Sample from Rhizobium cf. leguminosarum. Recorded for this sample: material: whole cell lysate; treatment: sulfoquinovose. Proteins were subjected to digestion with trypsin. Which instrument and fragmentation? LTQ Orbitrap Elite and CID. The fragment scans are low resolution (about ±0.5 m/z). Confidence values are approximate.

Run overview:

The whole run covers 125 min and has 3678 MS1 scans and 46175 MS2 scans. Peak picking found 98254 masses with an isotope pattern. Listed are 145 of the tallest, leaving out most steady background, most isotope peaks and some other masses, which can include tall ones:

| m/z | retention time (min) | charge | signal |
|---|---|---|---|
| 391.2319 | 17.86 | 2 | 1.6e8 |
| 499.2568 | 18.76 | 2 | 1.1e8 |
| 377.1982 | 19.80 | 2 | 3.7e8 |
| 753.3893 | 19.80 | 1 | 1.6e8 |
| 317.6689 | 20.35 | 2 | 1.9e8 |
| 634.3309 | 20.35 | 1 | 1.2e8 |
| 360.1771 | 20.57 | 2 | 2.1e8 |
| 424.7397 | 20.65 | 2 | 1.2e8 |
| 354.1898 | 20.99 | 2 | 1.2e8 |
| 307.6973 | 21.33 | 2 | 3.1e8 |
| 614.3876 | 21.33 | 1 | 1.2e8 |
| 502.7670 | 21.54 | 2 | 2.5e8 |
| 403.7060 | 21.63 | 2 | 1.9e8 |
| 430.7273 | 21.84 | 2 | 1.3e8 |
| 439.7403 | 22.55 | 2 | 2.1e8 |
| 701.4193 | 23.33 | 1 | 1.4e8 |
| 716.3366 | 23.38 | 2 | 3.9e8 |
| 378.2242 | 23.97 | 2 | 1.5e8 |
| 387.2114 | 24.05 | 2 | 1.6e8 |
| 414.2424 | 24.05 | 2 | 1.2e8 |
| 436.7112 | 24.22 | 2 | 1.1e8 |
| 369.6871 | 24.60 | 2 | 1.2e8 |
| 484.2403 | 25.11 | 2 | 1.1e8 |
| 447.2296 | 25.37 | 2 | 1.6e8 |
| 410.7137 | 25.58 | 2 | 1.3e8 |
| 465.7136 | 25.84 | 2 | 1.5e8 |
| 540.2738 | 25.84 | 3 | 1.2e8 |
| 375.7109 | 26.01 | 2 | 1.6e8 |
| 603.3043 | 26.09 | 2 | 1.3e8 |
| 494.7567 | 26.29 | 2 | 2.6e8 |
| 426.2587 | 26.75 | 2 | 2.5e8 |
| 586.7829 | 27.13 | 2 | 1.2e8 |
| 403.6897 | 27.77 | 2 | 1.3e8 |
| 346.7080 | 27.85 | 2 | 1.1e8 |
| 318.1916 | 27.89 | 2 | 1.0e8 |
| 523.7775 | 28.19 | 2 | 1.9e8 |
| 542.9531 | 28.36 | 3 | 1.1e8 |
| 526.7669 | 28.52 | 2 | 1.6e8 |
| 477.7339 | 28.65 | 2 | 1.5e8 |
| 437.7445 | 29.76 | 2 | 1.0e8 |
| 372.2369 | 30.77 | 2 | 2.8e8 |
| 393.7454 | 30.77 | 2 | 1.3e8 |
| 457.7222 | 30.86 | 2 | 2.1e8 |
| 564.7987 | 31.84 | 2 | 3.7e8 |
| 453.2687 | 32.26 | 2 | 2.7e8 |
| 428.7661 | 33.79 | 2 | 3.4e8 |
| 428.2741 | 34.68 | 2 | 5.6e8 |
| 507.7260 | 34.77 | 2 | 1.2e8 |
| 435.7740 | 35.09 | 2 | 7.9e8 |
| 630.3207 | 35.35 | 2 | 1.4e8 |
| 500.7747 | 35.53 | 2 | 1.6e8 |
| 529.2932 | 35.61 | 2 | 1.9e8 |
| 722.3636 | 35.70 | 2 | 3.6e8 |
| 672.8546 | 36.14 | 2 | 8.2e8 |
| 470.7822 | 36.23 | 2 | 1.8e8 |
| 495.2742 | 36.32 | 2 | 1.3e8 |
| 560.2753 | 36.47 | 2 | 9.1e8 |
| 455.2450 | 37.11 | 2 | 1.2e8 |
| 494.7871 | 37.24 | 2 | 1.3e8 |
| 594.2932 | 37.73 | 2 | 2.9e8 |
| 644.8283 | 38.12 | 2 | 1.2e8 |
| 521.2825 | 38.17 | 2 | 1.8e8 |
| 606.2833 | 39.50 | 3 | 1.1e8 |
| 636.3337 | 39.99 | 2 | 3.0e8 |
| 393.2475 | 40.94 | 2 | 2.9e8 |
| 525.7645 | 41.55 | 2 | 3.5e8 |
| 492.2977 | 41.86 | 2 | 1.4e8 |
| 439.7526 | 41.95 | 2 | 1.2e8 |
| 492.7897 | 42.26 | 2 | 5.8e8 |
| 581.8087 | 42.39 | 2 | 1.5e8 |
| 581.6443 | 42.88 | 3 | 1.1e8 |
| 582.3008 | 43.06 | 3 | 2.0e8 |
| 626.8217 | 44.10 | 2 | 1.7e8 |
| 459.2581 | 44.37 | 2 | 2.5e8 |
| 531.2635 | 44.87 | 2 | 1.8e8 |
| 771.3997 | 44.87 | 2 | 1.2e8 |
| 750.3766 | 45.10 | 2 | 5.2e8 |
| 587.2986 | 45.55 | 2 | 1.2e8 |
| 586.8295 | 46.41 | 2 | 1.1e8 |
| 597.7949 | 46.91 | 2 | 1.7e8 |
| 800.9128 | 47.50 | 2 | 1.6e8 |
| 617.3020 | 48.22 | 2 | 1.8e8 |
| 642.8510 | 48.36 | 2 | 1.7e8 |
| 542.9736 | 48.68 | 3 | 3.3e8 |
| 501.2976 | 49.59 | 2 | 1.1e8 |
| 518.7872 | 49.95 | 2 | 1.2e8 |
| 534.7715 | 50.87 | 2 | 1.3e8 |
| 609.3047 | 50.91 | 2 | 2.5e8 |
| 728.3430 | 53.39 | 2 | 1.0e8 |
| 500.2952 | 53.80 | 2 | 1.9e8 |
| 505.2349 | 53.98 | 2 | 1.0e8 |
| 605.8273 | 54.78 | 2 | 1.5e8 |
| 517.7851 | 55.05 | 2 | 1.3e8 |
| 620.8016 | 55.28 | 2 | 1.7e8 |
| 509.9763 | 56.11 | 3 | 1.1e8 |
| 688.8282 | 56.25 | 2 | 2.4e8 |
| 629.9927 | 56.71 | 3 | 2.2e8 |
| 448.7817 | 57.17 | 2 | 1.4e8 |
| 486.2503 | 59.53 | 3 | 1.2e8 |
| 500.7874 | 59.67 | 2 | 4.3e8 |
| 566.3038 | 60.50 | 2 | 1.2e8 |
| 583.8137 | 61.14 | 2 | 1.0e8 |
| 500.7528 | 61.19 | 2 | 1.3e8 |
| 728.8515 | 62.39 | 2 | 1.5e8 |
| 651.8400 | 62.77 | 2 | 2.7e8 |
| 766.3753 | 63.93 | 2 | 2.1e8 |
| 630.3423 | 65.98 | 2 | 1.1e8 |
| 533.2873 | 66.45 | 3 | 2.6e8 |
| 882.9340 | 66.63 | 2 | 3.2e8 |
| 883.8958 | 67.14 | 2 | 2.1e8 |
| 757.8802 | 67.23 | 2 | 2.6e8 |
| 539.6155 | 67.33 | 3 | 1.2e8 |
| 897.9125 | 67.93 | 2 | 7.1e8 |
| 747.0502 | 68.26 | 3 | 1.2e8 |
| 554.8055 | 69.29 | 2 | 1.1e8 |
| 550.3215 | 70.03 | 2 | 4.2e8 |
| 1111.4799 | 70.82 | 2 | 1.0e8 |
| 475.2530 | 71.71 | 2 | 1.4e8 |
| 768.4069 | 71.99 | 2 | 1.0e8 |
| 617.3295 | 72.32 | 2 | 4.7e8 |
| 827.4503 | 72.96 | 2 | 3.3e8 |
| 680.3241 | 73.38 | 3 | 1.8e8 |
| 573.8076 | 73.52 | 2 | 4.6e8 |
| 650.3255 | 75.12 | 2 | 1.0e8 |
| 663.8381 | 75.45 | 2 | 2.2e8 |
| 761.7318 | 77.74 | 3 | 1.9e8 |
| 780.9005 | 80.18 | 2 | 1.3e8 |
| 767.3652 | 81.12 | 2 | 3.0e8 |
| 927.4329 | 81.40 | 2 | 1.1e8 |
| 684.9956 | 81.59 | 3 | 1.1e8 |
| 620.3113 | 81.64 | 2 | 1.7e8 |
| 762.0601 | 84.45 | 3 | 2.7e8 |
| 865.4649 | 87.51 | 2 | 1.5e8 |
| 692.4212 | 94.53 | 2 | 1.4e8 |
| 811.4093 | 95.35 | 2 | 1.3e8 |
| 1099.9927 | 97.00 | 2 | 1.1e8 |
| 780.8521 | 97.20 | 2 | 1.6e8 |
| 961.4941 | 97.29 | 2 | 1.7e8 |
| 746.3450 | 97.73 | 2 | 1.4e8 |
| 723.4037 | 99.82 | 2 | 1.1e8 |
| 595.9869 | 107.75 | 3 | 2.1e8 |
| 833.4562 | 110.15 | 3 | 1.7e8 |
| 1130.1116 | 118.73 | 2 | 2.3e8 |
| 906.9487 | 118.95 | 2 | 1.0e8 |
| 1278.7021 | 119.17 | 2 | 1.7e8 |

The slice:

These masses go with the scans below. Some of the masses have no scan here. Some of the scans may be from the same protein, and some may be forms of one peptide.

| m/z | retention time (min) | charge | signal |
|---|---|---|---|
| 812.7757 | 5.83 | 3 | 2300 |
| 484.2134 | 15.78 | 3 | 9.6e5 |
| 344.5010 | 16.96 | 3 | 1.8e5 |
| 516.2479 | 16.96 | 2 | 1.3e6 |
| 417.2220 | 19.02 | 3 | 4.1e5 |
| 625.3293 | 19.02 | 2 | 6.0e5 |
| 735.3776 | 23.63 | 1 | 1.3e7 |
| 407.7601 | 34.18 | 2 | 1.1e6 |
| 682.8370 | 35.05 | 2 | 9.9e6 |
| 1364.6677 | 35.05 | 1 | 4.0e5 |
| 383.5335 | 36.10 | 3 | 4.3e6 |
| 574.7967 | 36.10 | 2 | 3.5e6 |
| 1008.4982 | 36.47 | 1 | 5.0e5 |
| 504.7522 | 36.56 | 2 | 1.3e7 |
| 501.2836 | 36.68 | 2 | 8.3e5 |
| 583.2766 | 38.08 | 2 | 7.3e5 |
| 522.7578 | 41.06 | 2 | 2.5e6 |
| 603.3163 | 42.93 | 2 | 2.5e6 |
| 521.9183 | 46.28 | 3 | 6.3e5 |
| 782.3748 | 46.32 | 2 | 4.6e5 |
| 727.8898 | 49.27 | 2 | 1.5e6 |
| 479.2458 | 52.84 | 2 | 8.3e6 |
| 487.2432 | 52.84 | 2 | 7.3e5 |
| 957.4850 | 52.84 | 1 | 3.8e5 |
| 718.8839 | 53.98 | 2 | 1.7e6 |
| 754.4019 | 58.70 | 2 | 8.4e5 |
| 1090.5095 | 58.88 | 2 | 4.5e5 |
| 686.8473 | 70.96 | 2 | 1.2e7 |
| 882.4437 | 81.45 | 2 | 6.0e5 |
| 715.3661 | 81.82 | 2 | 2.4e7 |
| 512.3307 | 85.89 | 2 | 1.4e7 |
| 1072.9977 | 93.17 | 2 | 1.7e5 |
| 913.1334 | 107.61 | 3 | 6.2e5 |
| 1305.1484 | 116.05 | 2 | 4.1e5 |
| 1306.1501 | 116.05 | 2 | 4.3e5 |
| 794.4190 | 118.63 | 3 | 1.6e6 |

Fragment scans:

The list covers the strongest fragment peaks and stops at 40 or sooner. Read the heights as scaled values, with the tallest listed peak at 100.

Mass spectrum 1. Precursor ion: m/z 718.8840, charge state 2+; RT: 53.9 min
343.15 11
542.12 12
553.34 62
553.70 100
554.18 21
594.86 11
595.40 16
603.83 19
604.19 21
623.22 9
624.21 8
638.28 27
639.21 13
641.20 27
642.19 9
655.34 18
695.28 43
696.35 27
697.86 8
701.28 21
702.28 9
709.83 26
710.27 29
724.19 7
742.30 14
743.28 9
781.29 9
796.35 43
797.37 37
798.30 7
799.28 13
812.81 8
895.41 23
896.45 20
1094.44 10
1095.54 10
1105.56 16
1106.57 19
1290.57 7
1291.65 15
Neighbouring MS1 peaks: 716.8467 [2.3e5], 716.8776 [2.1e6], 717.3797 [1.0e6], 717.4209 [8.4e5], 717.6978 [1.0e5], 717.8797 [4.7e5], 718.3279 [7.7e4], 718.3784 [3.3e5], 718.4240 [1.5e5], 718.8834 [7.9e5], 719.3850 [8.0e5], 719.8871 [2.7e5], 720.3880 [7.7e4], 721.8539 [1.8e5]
Fragment ions:
mz,ion
343.15,y3
542.12,b5
553.70,y11++
594.86,y12-H2O++
603.83,y12++
623.22,b6-H2O
638.28,y6
639.21,y6 13C
641.20,b6
642.19,b6 13C
695.28,y7
709.83,p-H2O++
724.19,b7-H2O
742.30,b7
743.28,b7 13C
781.29,b8-H2O
796.35,y8
799.28,b8
895.41,y9
1094.44,b11
1105.56,y11
1290.57,b13
Best match: DDTPIVTGPPTPVK
Confidence: 0.99
From: 3-mercaptopyruvate sulfurtransferase (sseA, A0A179B9C6, Rhizobium leguminosarum)

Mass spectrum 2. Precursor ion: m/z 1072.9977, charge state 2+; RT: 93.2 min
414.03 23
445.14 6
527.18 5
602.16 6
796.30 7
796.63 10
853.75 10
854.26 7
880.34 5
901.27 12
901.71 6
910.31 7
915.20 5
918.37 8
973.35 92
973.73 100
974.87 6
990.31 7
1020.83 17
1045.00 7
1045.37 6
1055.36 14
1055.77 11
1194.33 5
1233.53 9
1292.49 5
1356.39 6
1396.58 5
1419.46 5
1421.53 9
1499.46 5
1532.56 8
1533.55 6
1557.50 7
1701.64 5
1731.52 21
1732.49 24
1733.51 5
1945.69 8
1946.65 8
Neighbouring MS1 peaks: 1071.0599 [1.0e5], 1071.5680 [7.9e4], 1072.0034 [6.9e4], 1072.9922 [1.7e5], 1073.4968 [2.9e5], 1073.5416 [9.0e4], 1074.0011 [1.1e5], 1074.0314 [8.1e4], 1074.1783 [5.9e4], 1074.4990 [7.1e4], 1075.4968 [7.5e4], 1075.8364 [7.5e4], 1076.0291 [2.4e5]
Fragment ions:
mz,ion
414.03,y4
527.18,y5
901.27,y8-NH3
918.37,y8
973.73,y16++
1233.53,y11
1356.39,b11
1396.58,y12
1731.52,b14
1732.49,b14 13C
1945.69,y16
1946.65,y16 13C
Best match: AQPYEC(cam)YSDLEFDIPIGK
Confidence: 0.90
From: NADH-quinone oxidoreductase subunit D (nuoD, A0A4Q8XXM7, Rhizobium leguminosarum)

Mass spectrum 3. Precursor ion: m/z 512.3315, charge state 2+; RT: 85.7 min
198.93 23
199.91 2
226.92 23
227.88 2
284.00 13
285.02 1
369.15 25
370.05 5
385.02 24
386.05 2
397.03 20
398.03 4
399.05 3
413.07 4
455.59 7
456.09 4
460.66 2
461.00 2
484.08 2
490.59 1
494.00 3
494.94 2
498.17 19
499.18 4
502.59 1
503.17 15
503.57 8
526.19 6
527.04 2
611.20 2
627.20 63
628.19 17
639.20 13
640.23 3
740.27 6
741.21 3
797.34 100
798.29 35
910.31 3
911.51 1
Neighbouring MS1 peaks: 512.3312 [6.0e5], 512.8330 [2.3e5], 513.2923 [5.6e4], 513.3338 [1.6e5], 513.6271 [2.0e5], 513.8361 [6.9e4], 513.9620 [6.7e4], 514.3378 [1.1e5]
Fragment ions:
mz,ion
198.93,a2
226.92,b2
284.00,b3
369.15,a4
385.02,y3
386.05,y3 13C
397.03,b4
398.03,b4 13C
455.59,y8++
498.17,y4
499.18,y4 13C
503.17,p-H2O++
526.19,b5
527.04,b5 13C
611.20,a6
627.20,y5
628.19,y5 13C
639.20,b6
640.23,b6 13C
740.27,y6
741.21,y6 13C
797.34,y7
798.29,y7 13C
910.31,y8
Best match: LLGIEIPIR
Confidence: 0.99
From: NADH-quinone oxidoreductase subunit D (nuoD, A0A4Q8XXM7, Rhizobium leguminosarum)

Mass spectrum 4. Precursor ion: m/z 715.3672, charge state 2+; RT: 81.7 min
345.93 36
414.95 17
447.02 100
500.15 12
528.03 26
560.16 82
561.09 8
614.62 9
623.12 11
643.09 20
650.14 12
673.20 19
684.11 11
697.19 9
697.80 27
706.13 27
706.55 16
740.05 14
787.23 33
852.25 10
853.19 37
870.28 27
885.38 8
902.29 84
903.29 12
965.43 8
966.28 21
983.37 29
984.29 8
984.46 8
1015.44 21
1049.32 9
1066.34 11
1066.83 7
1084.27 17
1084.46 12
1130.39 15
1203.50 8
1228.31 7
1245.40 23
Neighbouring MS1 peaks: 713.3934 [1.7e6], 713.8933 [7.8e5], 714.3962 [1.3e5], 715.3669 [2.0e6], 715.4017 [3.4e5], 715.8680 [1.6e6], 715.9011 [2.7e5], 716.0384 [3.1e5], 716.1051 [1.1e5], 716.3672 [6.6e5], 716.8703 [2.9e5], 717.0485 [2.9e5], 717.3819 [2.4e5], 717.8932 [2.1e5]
Fragment ions:
mz,ion
345.93,y3
414.95,b4
447.02,y4
500.15,a5
528.03,b5
560.16,y5
561.09,y5 13C
623.12,y11++
643.09,b6
673.20,y6
706.13,p-H2O++
740.05,b7-NH3
787.23,y7
852.25,b8-H2O
853.19,b8-NH3
870.28,b8
902.29,y8
903.29,y8 13C
966.28,b9-NH3
983.37,b9
984.29,b9 13C
1015.44,y9
1066.34,b10-H2O
1084.27,b10
1130.39,y10
1228.31,y11-NH3
1245.40,y11
Best match: ALDDIDNLLTGNR
Confidence: 0.99
From: NADH-quinone oxidoreductase subunit D (nuoD, A0A4Q8XXM7, Rhizobium leguminosarum)

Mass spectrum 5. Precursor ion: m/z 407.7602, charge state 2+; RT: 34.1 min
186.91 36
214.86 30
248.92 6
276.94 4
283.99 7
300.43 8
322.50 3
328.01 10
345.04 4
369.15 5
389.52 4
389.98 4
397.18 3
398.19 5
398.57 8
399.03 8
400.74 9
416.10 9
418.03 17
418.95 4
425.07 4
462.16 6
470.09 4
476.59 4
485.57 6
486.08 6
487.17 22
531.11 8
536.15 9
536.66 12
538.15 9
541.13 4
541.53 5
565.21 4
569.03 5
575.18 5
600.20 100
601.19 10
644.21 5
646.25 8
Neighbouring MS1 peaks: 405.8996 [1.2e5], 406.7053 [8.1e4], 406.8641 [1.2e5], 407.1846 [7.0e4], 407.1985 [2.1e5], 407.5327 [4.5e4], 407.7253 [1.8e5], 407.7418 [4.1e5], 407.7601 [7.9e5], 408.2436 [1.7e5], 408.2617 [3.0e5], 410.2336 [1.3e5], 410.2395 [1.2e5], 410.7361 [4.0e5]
Fragment ions:
mz,ion
186.91,a2
214.86,b2
328.01,b3
345.04,y3
398.57,p-H2O++
416.10,y4
487.17,y5
600.20,y6
601.19,y6 13C
Best match: TIIAAVAR
Confidence: 0.45
Alternatives: TLLAAVAR [0.45]
From: Dihydrofolate reductase (A4A59_05930, A0A154I7V5, Rhizobium leguminosarum)

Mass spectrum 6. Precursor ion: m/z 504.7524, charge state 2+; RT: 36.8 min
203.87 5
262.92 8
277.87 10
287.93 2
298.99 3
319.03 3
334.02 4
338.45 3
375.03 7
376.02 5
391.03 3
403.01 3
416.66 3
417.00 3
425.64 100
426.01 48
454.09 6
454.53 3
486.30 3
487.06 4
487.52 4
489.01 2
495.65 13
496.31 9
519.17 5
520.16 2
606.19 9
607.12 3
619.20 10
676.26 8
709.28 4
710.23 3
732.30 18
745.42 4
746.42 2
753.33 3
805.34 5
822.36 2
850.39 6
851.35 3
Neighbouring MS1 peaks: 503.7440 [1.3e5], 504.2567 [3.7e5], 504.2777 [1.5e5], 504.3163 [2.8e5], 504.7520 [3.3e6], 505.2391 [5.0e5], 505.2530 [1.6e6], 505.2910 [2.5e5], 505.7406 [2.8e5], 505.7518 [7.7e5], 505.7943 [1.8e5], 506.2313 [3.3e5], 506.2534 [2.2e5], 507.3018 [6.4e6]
Fragment ions:
mz,ion
319.03,y3
375.03,a4
403.01,b4
425.64,y8++
454.09,y9++
495.65,p-H2O++
519.17,y5
520.16,y5 13C
606.19,y6
607.12,y6 13C
753.33,y7
805.34,b8
850.39,y8
851.35,y8 13C
Best match: TGPFSSIDGK
Confidence: 0.99
From: NADH-quinone oxidoreductase subunit D (nuoD, A0A4Q8XXM7, Rhizobium leguminosarum)

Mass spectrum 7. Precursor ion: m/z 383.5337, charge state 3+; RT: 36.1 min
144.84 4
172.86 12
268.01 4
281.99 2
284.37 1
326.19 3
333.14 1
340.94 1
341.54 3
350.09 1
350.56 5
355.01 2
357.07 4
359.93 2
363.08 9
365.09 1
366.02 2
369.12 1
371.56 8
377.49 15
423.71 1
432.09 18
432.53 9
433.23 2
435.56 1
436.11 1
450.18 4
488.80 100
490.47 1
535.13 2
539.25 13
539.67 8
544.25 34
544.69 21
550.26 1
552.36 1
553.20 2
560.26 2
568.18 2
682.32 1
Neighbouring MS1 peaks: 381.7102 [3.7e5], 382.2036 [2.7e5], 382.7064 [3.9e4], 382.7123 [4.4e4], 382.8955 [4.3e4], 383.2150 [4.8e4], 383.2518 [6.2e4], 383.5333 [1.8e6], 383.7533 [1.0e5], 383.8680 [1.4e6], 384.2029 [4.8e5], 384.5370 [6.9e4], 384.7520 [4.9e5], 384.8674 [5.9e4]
Fragment ions:
mz,ion
172.86,b2
268.01,b3-H2O
281.99,y5++
326.19,y8+++
359.93,y9+++
363.08,y3
377.49,p-H2O+++
432.53,y7++
450.18,y4
488.80,y8++
539.25,y9++
568.18,b5-H2O
Best match: ATLYHLSMGR
Confidence: 0.99
From: UMP kinase (pyrH, A0ACD5FA22, Rhizobium leguminosarum)

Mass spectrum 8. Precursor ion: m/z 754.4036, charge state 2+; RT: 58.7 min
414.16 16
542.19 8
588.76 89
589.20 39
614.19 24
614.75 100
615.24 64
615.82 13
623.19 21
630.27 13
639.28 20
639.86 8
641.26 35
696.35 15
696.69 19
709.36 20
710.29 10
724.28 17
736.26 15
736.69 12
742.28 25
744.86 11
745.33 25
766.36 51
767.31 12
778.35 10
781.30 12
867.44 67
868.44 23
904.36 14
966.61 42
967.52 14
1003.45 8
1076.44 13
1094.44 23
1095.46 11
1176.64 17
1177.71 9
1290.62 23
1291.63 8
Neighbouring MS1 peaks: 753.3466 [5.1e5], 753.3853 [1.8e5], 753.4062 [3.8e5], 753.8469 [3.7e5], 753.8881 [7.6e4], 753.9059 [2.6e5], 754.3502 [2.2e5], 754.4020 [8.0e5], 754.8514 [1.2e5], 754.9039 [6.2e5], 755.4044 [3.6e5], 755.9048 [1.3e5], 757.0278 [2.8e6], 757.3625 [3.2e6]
Against scan 1, this peptide measures about 71.04 Da heavier. The peaks in common include that scan's b5, b6, b7, b11 and b13. Shifted by that mass: scan 1's y3 to 414.16 (y4 here), y6 to 709.36 (y7 here), y7 to 766.36 (y8 here), y8 to 867.44 (y9 here), y9 to 966.61 (y10 here).
Fragment ions:
mz,ion
414.16,y4
542.19,b5
588.76,y12++
623.19,b6-H2O
639.28,y13++
641.26,b6
709.36,y7
710.29,y7 13C
724.28,b7-H2O
742.28,b7
745.33,p-H2O++
766.36,y8
767.31,y8 13C
781.30,b8-H2O
867.44,y9
868.44,y9 13C
966.61,y10
967.52,y10 13C
1076.44,b11-H2O
1094.44,b11
1095.46,b11 13C
1176.64,y12
1177.71,y12 13C
1290.62,b13
1291.63,b13 13C
Best match: DDTPIVTGPPTPVKA
Confidence: 0.99
From: 3-mercaptopyruvate sulfurtransferase (sseA, A0A179B9C6, Rhizobium leguminosarum)

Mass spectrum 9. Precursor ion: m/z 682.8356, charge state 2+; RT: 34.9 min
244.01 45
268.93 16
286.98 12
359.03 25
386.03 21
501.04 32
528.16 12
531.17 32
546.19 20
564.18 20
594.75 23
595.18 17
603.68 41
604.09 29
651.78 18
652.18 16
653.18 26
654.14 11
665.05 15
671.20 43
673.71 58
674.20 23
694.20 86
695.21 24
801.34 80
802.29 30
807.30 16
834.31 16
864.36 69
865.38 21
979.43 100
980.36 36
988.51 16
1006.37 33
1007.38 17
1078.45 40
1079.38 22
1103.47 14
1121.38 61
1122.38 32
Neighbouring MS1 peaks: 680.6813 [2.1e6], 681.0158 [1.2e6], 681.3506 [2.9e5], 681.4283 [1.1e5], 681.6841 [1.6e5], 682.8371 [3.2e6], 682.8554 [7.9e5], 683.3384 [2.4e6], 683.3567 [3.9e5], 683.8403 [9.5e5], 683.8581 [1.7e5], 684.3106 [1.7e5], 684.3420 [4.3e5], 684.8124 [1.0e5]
Fragment ions:
mz,ion
244.01,y2
268.93,b3-H2O
286.98,b3
359.03,y3
386.03,b4
501.04,b5
531.17,y5
594.75,y11-H2O++
603.68,y11++
653.18,b7-H2O
671.20,b7
673.71,p-H2O++
694.20,y6
695.21,y6 13C
807.30,y7
834.31,b8
864.36,y8
865.38,y8 13C
979.43,y9
980.36,y9 13C
1006.37,b10
1007.38,b10 13C
1078.45,y10
1079.38,y10 13C
1103.47,b11-H2O
1121.38,b11
1122.38,b11 13C
Best match: GTQVDGIYTADPK
Confidence: 0.99
From: UMP kinase (pyrH, A0ACD5FA22, Rhizobium leguminosarum)

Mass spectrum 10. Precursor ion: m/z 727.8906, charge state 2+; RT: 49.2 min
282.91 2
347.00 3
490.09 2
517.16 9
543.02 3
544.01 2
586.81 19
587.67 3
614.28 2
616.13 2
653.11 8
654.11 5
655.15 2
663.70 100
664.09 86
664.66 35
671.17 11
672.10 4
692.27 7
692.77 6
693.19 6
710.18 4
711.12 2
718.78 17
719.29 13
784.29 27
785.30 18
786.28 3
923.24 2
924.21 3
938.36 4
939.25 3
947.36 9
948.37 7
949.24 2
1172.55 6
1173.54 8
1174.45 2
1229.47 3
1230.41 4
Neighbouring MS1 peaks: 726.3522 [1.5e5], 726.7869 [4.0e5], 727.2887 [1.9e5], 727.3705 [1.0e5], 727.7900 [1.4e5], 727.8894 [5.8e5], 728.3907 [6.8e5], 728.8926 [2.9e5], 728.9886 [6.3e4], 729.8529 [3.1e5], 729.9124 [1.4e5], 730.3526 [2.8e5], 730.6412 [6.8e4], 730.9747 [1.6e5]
Fragment ions:
mz,ion
347.00,y3
490.09,b6-H2O
517.16,y5
586.81,y11++
653.11,b7-H2O
663.70,y13++
671.17,b7
672.10,b7 13C
692.27,y14++
718.78,p-H2O++
784.29,y8
785.30,y8 13C
938.36,b10
939.25,b10 13C
947.36,y9
1172.55,y11
1229.47,y12
Best match: AGPGPQYPAVGLATR
Confidence: 0.99
From: Uncharacterized protein YraI (GGE66_005477, A0A7W9ZX89, Rhizobium leguminosarum)

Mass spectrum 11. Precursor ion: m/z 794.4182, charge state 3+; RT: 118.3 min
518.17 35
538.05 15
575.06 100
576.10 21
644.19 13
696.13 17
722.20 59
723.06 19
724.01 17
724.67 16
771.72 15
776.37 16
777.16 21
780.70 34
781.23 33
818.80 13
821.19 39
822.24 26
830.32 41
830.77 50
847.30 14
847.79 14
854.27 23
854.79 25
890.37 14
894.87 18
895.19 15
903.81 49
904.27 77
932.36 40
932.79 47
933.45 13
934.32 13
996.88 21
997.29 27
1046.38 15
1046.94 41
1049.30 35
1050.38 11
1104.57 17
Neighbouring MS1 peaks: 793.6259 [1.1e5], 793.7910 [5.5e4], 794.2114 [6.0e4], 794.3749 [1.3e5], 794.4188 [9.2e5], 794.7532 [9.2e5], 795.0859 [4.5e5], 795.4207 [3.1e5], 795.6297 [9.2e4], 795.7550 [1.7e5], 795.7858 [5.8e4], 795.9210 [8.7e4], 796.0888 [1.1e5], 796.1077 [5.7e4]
Fragment ions:
mz,ion
518.17,y4
538.05,b11++
575.06,y5
576.10,y5 13C
722.20,y6
723.06,y6 13C
724.67,b15++
771.72,b16-H2O++
780.70,b16++
821.19,y7
822.24,y7 13C
830.32,b17++
894.87,b18-H2O++
904.27,b18++
932.79,b19++
934.32,y8
996.88,b20++
1046.94,b21++
1049.30,y9
1050.38,y9 13C
Best match: GHQLADVAAVLGSLDIVFGEVDR
Confidence: 0.90
From: NADH-quinone oxidoreductase subunit D (nuoD, A0A4Q8XXM7, Rhizobium leguminosarum)

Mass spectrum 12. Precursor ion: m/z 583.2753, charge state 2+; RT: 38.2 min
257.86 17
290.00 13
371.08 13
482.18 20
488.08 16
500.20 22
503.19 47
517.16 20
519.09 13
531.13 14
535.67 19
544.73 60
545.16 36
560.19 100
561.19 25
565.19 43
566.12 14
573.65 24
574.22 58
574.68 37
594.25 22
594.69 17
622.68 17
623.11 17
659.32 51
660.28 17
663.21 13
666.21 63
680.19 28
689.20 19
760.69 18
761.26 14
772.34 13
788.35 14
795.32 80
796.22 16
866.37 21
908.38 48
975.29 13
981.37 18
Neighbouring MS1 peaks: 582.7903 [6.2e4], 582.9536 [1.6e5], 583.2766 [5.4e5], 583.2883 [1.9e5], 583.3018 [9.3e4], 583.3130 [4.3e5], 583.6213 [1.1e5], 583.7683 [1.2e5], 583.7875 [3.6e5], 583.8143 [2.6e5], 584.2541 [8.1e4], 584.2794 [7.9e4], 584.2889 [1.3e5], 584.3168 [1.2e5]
Fragment ions:
mz,ion
290.00,y2
371.08,b4
500.20,y4-NH3
517.16,y4
519.09,y8++
574.22,p-H2O++
663.21,y5-NH3
680.19,y5
795.32,y6
796.22,y6 13C
908.38,y7
Best match: AGEIDYNLDR
Confidence: 0.90
From: DUF1810 domain-containing protein (HLI17_01595, A0A7Y2R0I4, Rhizobium laguerreae)

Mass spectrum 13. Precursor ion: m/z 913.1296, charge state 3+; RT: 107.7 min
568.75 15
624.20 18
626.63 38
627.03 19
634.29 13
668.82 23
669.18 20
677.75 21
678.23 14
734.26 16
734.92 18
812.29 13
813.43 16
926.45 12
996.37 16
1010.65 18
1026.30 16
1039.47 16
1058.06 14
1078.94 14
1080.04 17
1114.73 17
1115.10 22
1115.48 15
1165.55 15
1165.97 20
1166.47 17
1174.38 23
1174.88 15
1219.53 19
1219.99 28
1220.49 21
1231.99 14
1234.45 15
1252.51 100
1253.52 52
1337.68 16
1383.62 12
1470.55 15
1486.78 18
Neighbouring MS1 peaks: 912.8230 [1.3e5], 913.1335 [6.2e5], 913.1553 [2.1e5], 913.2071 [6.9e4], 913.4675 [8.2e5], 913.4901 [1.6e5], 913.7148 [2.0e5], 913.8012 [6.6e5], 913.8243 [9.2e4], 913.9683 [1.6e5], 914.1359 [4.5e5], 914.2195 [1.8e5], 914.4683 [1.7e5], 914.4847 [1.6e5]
Fragment ions:
mz,ion
624.20,y5
626.63,y10++
634.29,b12++
668.82,b13-H2O++
677.75,b13++
734.26,b14-H2O++
996.37,b9
1026.30,y8
1165.55,b21-H2O++
1174.38,b21++
1234.45,y10-H2O
1252.51,y10
1253.52,y10 13C
1383.62,y11
1470.55,y12
Best match: KLNIDTVVLSAISMPEIC(cam)ESFSQR
Confidence: 0.90
From: UMP kinase (pyrH, A0ACD5FA22, Rhizobium leguminosarum)

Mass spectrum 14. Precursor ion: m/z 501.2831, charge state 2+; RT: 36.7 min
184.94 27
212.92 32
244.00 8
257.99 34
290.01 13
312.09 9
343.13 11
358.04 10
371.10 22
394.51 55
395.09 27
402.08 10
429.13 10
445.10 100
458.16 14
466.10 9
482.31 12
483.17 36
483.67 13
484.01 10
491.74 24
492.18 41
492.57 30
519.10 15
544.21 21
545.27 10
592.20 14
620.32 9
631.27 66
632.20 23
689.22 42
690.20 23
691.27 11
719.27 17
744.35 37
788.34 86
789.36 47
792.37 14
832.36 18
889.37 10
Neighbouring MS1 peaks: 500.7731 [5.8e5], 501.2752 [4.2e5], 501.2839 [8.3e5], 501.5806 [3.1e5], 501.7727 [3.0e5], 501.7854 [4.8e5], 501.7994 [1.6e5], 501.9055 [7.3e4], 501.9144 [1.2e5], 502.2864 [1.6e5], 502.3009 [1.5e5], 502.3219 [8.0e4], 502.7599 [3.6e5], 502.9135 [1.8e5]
Fragment ions:
mz,ion
244.00,y2
257.99,b3
343.13,a4
358.04,y3
371.10,b4
429.13,y8++
458.16,b5
492.18,p-H2O++
544.21,y5
631.27,y6
632.20,y6 13C
744.35,y7
Best match: SGLLSSVNPK
Confidence: 0.95
From: Beta-glucanase (GH16 family) (GGE16_002871, A0AAE2MKH6, Rhizobium leguminosarum)

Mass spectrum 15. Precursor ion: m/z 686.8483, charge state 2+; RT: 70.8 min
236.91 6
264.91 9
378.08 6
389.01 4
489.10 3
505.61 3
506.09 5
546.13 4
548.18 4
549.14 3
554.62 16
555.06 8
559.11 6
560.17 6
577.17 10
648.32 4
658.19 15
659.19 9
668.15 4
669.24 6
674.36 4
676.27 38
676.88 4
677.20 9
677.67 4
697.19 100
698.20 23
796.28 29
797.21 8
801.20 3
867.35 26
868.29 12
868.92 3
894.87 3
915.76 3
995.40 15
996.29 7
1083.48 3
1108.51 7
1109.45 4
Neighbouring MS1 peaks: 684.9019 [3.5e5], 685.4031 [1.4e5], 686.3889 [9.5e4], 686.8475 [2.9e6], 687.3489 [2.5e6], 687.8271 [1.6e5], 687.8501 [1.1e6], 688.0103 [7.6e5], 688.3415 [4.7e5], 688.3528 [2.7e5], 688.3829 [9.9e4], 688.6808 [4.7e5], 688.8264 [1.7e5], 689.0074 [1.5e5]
Fragment ions:
mz,ion
236.91,a2
264.91,b2
378.08,b3
489.10,b4-NH3
506.09,b4
554.62,y9++
559.11,b5-H2O
560.17,b5-NH3
577.17,b5
648.32,a6
658.19,b6-H2O
676.27,b6
677.67,p-H2O++
697.19,y5
698.20,y5 13C
796.28,y6
797.21,y6 13C
867.35,y7
868.29,y7 13C
995.40,y8
996.29,y8 13C
1083.48,b9
1108.51,y9
1109.45,y9 13C
Best match: TYLQAVPYFDR
Confidence: 0.99
From: NADH-quinone oxidoreductase subunit D (nuoD, A0A4Q8XXM7, Rhizobium leguminosarum)

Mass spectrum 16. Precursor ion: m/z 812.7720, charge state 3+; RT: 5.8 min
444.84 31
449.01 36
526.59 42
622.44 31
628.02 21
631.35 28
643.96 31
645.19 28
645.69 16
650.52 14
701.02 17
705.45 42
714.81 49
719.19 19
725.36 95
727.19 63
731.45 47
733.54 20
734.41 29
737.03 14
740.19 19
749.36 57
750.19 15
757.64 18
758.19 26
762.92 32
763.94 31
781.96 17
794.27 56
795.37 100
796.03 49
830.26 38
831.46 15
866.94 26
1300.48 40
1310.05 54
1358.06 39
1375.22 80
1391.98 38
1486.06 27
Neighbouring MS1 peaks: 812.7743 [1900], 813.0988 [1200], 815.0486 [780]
Fragment ions: no ion series assigned
Best match: no peptide assigned

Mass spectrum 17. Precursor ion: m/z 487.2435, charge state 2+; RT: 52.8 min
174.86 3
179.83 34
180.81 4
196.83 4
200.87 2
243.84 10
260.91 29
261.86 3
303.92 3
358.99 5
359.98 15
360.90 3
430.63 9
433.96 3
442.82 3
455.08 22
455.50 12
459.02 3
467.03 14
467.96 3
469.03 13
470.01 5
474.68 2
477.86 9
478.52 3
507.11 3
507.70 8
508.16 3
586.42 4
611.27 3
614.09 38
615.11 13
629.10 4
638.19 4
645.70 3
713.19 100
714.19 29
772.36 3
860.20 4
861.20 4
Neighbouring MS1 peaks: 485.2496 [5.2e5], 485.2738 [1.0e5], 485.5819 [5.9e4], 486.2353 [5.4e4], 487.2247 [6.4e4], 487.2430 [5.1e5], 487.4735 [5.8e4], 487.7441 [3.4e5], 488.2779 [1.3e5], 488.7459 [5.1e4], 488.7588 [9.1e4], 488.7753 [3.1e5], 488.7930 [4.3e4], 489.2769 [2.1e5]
Fragment ions:
mz,ion
174.86,y1
260.91,b2
303.92,y2
359.98,b3
360.90,b3 13C
430.63,y6++
467.03,y3
467.96,y3 13C
477.86,p-H2O++
507.11,b4
614.09,y4
615.11,y4 13C
713.19,y5
714.19,y5 13C
860.20,y6
Best match: LM(ox)VFYER
Confidence: 0.99
From: NADH-quinone oxidoreductase subunit D (nuoD, A0A4Q8XXM7, Rhizobium leguminosarum)

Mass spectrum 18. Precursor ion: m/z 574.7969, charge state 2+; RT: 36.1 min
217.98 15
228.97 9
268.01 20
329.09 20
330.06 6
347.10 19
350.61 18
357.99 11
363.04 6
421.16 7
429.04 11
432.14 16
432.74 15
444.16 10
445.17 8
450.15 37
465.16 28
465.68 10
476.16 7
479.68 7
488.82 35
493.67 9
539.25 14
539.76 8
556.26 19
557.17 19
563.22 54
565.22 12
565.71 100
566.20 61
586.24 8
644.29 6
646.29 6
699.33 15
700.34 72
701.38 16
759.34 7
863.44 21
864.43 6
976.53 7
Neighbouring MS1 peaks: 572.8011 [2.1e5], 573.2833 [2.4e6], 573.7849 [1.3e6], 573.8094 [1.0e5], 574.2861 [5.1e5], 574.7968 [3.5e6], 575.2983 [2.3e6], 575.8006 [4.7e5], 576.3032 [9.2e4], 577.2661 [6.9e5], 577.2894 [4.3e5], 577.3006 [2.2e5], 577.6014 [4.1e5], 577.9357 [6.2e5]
The same neutral mass as scan 7, in a different charge state and at about the same time. Recurring here: that scan's y3, y4, y8++ and y9++.
Fragment ions:
mz,ion
268.01,b3-H2O
350.61,y6++ or b6++
363.04,y3
421.16,a4
450.15,y4
479.68,y8-H2O++
488.82,y8++
539.25,y9++
563.22,y5
565.71,p-H2O++
586.24,b5
699.33,b6
700.34,y6
701.38,y6 13C
863.44,y7
864.43,y7 13C
976.53,y8
Best match: ATLYHLSMGR
Confidence: 0.99
From: UMP kinase (pyrH, A0ACD5FA22, Rhizobium leguminosarum)

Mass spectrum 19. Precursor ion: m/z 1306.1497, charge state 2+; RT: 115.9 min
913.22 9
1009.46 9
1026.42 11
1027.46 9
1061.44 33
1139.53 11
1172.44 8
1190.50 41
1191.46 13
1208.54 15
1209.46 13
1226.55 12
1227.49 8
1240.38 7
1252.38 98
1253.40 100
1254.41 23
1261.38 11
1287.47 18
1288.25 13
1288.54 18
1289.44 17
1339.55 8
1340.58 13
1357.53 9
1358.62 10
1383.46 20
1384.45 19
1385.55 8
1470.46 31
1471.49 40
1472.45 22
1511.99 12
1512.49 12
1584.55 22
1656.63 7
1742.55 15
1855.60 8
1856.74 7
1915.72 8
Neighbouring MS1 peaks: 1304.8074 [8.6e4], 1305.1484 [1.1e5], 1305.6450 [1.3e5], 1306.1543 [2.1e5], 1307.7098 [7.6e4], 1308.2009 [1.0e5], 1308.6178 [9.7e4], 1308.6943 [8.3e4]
Fragment ions:
mz,ion
1009.46,b10-NH3
1026.42,b10
1139.53,b11
1208.54,b12-H2O
1209.46,b12-H2O 13C
1226.55,b12
1227.49,b12 13C
1253.40,y10
1254.41,y10 13C
1339.55,b13-H2O
1340.58,b13-NH3
1357.53,b13
1384.45,y11
1385.55,y11 13C
1471.49,y12
1472.45,y12 13C
1584.55,y13
1742.55,y15
1855.60,y16
Best match: LNIDTVVLSAISMPEIC(cam)ESFSQ(deam)R via the M+1 peak
Confidence: 0.70
Alternatives: LNIDTVVLSAISMPEIC(cam)ESFSQR via the M+2 peak [0.20]
From: UMP kinase (pyrH, A0ACD5FA22, Rhizobium leguminosarum)

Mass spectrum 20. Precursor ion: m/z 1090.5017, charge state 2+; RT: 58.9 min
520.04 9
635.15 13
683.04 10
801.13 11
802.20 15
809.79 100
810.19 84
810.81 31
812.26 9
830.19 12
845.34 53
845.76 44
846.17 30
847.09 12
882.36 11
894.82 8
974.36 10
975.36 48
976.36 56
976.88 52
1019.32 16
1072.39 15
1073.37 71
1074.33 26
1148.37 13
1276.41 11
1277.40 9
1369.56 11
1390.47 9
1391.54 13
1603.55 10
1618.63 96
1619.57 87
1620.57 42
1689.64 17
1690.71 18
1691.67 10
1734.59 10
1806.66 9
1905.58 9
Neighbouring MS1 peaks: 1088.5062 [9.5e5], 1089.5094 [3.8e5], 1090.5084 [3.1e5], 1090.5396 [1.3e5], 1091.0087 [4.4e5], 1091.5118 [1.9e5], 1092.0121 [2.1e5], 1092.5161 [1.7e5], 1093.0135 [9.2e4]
Fragment ions:
mz,ion
809.79,y14++
845.34,y15++
882.36,y8
894.82,y16++
976.36,y17++
1019.32,y9
1148.37,y10
1276.41,y11
1277.40,y11 13C
1369.56,b12
1390.47,y12
1618.63,y14
1619.57,y14 13C
1689.64,y15
1690.71,y15 13C
1734.59,b15
Best match: LDYVAPMNQEHAFAM(ox)AVEK
Confidence: 0.70
Alternatives: LDYVAPMNQEHAYAMAVEK [0.20]

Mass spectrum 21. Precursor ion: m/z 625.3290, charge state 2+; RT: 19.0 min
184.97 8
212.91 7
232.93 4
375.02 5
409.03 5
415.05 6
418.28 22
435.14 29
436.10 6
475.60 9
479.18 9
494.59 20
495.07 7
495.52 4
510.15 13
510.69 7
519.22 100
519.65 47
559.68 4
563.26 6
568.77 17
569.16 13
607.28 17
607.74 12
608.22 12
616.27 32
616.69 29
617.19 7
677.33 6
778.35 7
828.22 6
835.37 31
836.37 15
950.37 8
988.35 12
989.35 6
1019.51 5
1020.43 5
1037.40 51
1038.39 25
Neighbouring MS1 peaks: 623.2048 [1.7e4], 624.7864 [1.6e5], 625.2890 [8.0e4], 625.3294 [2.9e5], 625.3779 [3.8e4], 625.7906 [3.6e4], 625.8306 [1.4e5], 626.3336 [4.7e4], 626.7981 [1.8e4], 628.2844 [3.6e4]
Fragment ions:
mz,ion
184.97,a2
415.05,b4
418.28,y7++
435.14,y3
436.10,y3 13C
475.60,y8++
510.15,y9-H2O++
519.22,y9++
559.68,y10-H2O++
563.26,y4
568.77,y10++
616.27,p-H2O++
677.33,y5
778.35,y6
835.37,y7
836.37,y7 13C
950.37,y8
1019.51,y9-H2O
1020.43,y9-NH3
1037.40,y9
1038.39,y9 13C
Best match: LVSDGTNKPYR
Confidence: 0.99
From: NADH-quinone oxidoreductase subunit D (nuoD, A0A4Q8XXM7, Rhizobium leguminosarum)

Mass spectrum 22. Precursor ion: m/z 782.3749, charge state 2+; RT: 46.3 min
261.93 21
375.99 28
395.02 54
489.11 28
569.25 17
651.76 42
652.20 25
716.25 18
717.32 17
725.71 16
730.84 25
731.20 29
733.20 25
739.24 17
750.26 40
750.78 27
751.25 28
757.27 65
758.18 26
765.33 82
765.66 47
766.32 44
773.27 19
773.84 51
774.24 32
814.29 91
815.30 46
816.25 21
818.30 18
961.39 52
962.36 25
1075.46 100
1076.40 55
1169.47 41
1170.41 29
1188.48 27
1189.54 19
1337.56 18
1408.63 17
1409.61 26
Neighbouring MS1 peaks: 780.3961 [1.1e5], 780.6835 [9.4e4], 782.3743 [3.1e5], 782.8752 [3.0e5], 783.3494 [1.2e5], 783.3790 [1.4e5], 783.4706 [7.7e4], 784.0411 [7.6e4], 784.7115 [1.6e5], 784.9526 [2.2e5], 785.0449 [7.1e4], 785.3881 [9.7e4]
Fragment ions:
mz,ion
261.93,b2
375.99,b3
395.02,y4
489.11,b4
651.76,y12++
725.71,y13++
733.20,b6-NH3
739.24,y7-H2O
750.26,b6
757.27,y7
758.18,y7 13C
773.27,p-H2O++
774.24,p-NH3++
814.29,y8
815.30,y8 13C
961.39,y9
962.36,y9 13C
1075.46,y10
1076.40,y10 13C
1169.47,b10
1170.41,b10 13C
1188.48,y11
1189.54,y11 13C
1337.56,b12
1408.63,b13
Best match: NFNINFGPQHPAAH
Confidence: 0.99
From: NADH-quinone oxidoreductase subunit D (nuoD, A0A4Q8XXM7, Rhizobium leguminosarum)

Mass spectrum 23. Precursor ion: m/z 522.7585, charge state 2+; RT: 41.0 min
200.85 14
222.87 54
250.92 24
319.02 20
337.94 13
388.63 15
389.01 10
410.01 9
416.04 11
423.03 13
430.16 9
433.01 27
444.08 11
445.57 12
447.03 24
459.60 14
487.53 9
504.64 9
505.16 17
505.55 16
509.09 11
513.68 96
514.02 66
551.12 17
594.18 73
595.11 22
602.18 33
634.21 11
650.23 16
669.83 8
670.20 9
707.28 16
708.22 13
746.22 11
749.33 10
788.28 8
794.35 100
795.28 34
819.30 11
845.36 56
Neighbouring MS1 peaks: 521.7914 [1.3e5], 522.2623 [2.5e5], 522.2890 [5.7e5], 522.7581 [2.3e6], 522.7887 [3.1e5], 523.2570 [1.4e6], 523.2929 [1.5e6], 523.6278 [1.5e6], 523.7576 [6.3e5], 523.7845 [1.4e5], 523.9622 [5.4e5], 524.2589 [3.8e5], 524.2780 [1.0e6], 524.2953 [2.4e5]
Fragment ions:
mz,ion
222.87,a2
250.92,b2
319.02,y3
337.94,b3
433.01,b4-H2O
447.03,y4
513.68,p-H2O++
594.18,y5
595.11,y5 13C
707.28,y6
794.35,y7
795.28,y7 13C
Best match: SYSIFQSGR
Confidence: 0.99
From: DUF883 family protein (A4A59_25780, A0A154IE38, Rhizobium leguminosarum)

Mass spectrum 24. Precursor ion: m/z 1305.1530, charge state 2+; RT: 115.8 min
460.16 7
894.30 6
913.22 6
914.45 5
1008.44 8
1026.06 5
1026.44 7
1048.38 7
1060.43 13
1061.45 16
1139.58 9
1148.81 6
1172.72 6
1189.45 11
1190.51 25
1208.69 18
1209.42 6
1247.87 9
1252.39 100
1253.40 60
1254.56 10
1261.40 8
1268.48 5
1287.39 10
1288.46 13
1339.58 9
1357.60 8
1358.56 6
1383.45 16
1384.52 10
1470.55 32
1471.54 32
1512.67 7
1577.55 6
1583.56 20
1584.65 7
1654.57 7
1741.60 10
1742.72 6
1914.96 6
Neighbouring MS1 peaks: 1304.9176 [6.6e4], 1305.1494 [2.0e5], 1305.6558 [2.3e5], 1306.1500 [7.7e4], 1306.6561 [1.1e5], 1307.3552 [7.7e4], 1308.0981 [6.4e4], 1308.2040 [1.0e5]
Compared with scan 13, this peptide measures about 128.08 Da lighter. Shared peaks include that scan's y10, y11 and y12.
Fragment ions:
mz,ion
913.22,y7
1008.44,b10-H2O
1026.44,b10
1139.58,b11
1208.69,b12-H2O
1209.42,b12-NH3
1252.39,y10
1253.40,y10 13C
1339.58,b13-H2O
1357.60,b13
1358.56,b13 13C
1383.45,y11
1384.52,y11 13C
1470.55,y12
1471.54,y12 13C
1583.56,y13
1584.65,y13 13C
1654.57,y14
1741.60,y15
1742.72,y15 13C
Best match: LNIDTVVLSAISMPEIC(cam)ESFSQR
Confidence: 0.90
From: UMP kinase (pyrH, A0ACD5FA22, Rhizobium leguminosarum)

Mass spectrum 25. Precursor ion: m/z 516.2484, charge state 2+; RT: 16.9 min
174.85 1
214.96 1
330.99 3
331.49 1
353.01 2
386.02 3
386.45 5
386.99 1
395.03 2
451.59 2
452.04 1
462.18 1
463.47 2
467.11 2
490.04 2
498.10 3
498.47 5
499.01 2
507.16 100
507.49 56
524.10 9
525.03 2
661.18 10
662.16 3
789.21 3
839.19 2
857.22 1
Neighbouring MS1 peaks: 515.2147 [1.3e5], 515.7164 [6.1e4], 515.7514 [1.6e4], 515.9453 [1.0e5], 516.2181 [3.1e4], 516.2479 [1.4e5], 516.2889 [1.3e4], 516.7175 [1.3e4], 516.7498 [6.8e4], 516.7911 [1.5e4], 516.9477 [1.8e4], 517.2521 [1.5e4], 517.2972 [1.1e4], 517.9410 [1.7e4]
Fragment ions:
mz,ion
214.96,a2
330.99,y5++
353.01,b3-H2O
386.02,y6-H2O++
451.59,y7++
467.11,y3
490.04,b4-H2O
507.16,p-H2O++
524.10,y4
525.03,y4 13C
661.18,y5
662.16,y5 13C
789.21,y6
839.19,b7-H2O
857.22,b7
Best match: ELQHGYER
Confidence: 0.99
From: DUF883 family protein (A4A59_25780, A0A154IE38, Rhizobium leguminosarum)

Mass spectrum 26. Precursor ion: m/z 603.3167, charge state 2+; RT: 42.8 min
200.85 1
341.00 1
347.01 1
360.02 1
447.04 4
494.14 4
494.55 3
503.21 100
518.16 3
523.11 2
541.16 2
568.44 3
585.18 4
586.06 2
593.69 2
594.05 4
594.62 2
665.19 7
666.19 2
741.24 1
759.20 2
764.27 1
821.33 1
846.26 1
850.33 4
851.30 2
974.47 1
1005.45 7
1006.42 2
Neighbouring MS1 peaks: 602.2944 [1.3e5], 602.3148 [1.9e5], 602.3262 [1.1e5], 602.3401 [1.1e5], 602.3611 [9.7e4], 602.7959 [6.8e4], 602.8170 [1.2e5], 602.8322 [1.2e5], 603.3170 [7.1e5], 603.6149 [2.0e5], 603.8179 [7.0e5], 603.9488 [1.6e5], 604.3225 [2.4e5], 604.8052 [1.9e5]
Fragment ions:
mz,ion
447.04,y4
494.14,y10-H2O++
503.21,y10++
518.16,y5
523.11,b6-H2O
541.16,b6
665.19,y6
666.19,y6 13C
741.24,b8-H2O
974.47,b10
1005.45,y10
1006.42,y10 13C
Best match: SLPSGVFASQGR
Confidence: 0.99
From: 3-mercaptopyruvate sulfurtransferase (sseA, A0A179B9C6, Rhizobium leguminosarum)

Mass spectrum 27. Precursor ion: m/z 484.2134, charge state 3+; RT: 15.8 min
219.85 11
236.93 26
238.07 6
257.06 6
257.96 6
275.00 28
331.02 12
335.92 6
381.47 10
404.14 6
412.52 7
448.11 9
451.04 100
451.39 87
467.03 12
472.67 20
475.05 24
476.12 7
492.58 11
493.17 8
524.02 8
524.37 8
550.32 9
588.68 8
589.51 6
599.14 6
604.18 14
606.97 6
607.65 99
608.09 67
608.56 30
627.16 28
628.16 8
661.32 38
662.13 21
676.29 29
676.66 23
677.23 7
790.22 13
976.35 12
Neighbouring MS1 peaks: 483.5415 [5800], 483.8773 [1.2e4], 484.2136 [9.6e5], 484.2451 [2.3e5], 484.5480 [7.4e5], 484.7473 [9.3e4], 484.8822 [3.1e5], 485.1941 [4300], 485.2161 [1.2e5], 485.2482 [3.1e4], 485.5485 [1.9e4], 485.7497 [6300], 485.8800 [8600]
Fragment ions: no ion series assigned
Best match: no confident match

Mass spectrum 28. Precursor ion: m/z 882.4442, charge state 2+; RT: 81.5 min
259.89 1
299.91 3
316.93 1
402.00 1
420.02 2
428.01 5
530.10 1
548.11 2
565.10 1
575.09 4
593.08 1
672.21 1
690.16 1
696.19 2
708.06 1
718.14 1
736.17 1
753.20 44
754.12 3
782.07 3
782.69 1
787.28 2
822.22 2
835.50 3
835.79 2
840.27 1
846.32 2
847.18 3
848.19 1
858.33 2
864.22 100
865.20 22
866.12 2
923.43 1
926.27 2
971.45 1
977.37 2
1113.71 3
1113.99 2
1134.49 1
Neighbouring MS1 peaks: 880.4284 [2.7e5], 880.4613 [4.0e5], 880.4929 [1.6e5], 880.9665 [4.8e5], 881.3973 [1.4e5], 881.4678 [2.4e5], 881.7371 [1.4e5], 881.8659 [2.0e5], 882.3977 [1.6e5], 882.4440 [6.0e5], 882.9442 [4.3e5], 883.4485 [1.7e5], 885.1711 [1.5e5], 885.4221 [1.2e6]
Fragment ions:
mz,ion
575.09,y5
787.28,y7
Best match: SAEEAAAYLADPILSSR
Confidence: 0.90
From: DUF1810 domain-containing protein (HLI17_01595, A0A7Y2R0I4, Rhizobium laguerreae)

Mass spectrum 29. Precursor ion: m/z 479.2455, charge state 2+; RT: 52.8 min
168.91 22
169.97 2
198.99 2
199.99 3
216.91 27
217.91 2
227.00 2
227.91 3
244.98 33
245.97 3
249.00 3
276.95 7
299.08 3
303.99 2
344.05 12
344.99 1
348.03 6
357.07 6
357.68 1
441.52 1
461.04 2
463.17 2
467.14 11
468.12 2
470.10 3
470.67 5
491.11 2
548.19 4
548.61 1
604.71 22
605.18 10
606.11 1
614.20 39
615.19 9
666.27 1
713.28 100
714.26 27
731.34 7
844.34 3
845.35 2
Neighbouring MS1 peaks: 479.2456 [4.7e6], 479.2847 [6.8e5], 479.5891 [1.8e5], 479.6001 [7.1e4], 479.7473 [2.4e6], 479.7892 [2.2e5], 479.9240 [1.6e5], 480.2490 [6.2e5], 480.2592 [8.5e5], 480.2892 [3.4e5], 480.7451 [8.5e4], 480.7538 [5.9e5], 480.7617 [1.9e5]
Against scan 17, this peptide measures about 16.00 Da lighter. The peaks in common include that scan's y3, y4 and y5. Moved by the same mass: that scan's b2 to 244.98, b3 to 344.05, b4 to 491.11, y6 to 844.34.
Fragment ions:
mz,ion
216.91,a2
244.98,b2
344.05,b3
357.07,y5++
467.14,y3
468.12,y3 13C
470.10,p-H2O++
491.11,b4
614.20,y4
615.19,y4 13C
713.28,y5
714.26,y5 13C
844.34,y6
845.35,y6 13C
Best match: LMVFYER
Confidence: 0.99
From: NADH-quinone oxidoreductase subunit D (nuoD, A0A4Q8XXM7, Rhizobium leguminosarum)

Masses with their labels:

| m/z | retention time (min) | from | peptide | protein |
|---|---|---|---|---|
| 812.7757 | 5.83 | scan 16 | unlabelled | - |
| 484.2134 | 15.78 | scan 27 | unlabelled | - |
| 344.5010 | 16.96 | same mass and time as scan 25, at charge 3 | ELQHGYER | DUF883 family protein (A0A154IE38) |
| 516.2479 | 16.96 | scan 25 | ELQHGYER | DUF883 family protein (A0A154IE38) |
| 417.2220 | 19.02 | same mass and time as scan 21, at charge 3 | LVSDGTNKPYR | nuoD |
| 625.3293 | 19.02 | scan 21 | LVSDGTNKPYR | nuoD |
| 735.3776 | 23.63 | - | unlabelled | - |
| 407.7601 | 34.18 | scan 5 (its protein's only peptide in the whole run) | TIIAAVAR (I or L uncertain) | Dihydrofolate reductase (A0A154I7V5) (rests on one peptide) |
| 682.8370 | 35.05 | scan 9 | GTQVDGIYTADPK | pyrH |
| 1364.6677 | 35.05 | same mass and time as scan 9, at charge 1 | GTQVDGIYTADPK | pyrH |
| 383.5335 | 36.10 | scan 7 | ATLYHLSMGR | pyrH |
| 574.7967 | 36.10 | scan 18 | ATLYHLSMGR | pyrH |
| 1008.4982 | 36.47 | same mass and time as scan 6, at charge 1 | TGPFSSIDGK | nuoD |
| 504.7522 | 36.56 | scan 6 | TGPFSSIDGK | nuoD |
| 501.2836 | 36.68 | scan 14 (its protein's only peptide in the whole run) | SGLLSSVNPK | Beta-glucanase (GH16 family) (A0AAE2MKH6) (rests on one peptide) |
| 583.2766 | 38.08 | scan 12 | AGEIDYNLDR | DUF1810 domain-containing protein (A0A7Y2R0I4) |
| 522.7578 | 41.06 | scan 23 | SYSIFQSGR | DUF883 family protein (A0A154IE38) |
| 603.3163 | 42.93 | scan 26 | SLPSGVFASQGR | sseA |
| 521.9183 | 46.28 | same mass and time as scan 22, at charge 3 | NFNINFGPQHPAAH | nuoD |
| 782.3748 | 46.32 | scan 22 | NFNINFGPQHPAAH | nuoD |
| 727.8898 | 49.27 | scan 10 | AGPGPQYPAVGLATR | Uncharacterized protein YraI (A0A7W9ZX89) |
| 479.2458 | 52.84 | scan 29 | LMVFYER | nuoD |
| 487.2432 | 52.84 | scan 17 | LM(ox)VFYER | nuoD |
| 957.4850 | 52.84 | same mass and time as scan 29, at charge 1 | LMVFYER | nuoD |
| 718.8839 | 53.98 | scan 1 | DDTPIVTGPPTPVK | sseA |
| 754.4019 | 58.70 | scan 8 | DDTPIVTGPPTPVKA | sseA |
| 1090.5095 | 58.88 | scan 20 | LDYVAPMNQEHAFAM(ox)AVEK (uncertain) | - |
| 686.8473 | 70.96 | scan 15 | TYLQAVPYFDR | nuoD |
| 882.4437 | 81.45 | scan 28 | SAEEAAAYLADPILSSR | DUF1810 domain-containing protein (A0A7Y2R0I4) |
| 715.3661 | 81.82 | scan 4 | ALDDIDNLLTGNR | nuoD |
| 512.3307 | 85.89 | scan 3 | LLGIEIPIR | nuoD |
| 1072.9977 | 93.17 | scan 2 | AQPYEC(cam)YSDLEFDIPIGK | nuoD |
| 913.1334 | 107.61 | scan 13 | KLNIDTVVLSAISMPEIC(cam)ESFSQR | pyrH |
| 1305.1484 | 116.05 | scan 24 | LNIDTVVLSAISMPEIC(cam)ESFSQR | pyrH |
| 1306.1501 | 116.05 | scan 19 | LNIDTVVLSAISMPEIC(cam)ESFSQ(deam)R via the M+1 peak (uncertain) | pyrH |
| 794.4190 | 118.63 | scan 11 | GHQLADVAAVLGSLDIVFGEVDR | nuoD |

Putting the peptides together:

- Scans 1, 8 and 26: 3 peptides of 3-mercaptopyruvate sulfurtransferase (sseA, A0A179B9C6, Rhizobium leguminosarum). These scans cover residues 203-214 and 275-289 of its 289 residues.
- Scans 2, 3, 4, 6, 11, 15, 17, 21, 22 and 29: 9 peptides of NADH-quinone oxidoreductase subunit D (nuoD, A0A4Q8XXM7, Rhizobium leguminosarum). These scans cover residues 8-21, 57-67, 87-95, 139-145, 183-195, 234-251, 286-295, 344-354 and 374-396 of its 396 residues.
- Scans 7, 9, 13, 18, 19 and 24: 4 peptides of UMP kinase (pyrH, A0ACD5FA22, Rhizobium leguminosarum). These scans cover residues 95-128 and 162-174 of its 240 residues.
- Scans 12 and 28: 2 peptides of DUF1810 domain-containing protein (HLI17_01595, A0A7Y2R0I4, Rhizobium laguerreae). These scans cover residues 2-11 and 60-76 of its 146 residues.
- Scans 23 and 25: 2 peptides of DUF883 family protein (A4A59_25780, A0A154IE38, Rhizobium leguminosarum). These scans cover residues 2-10 and 74-81 of its 114 residues.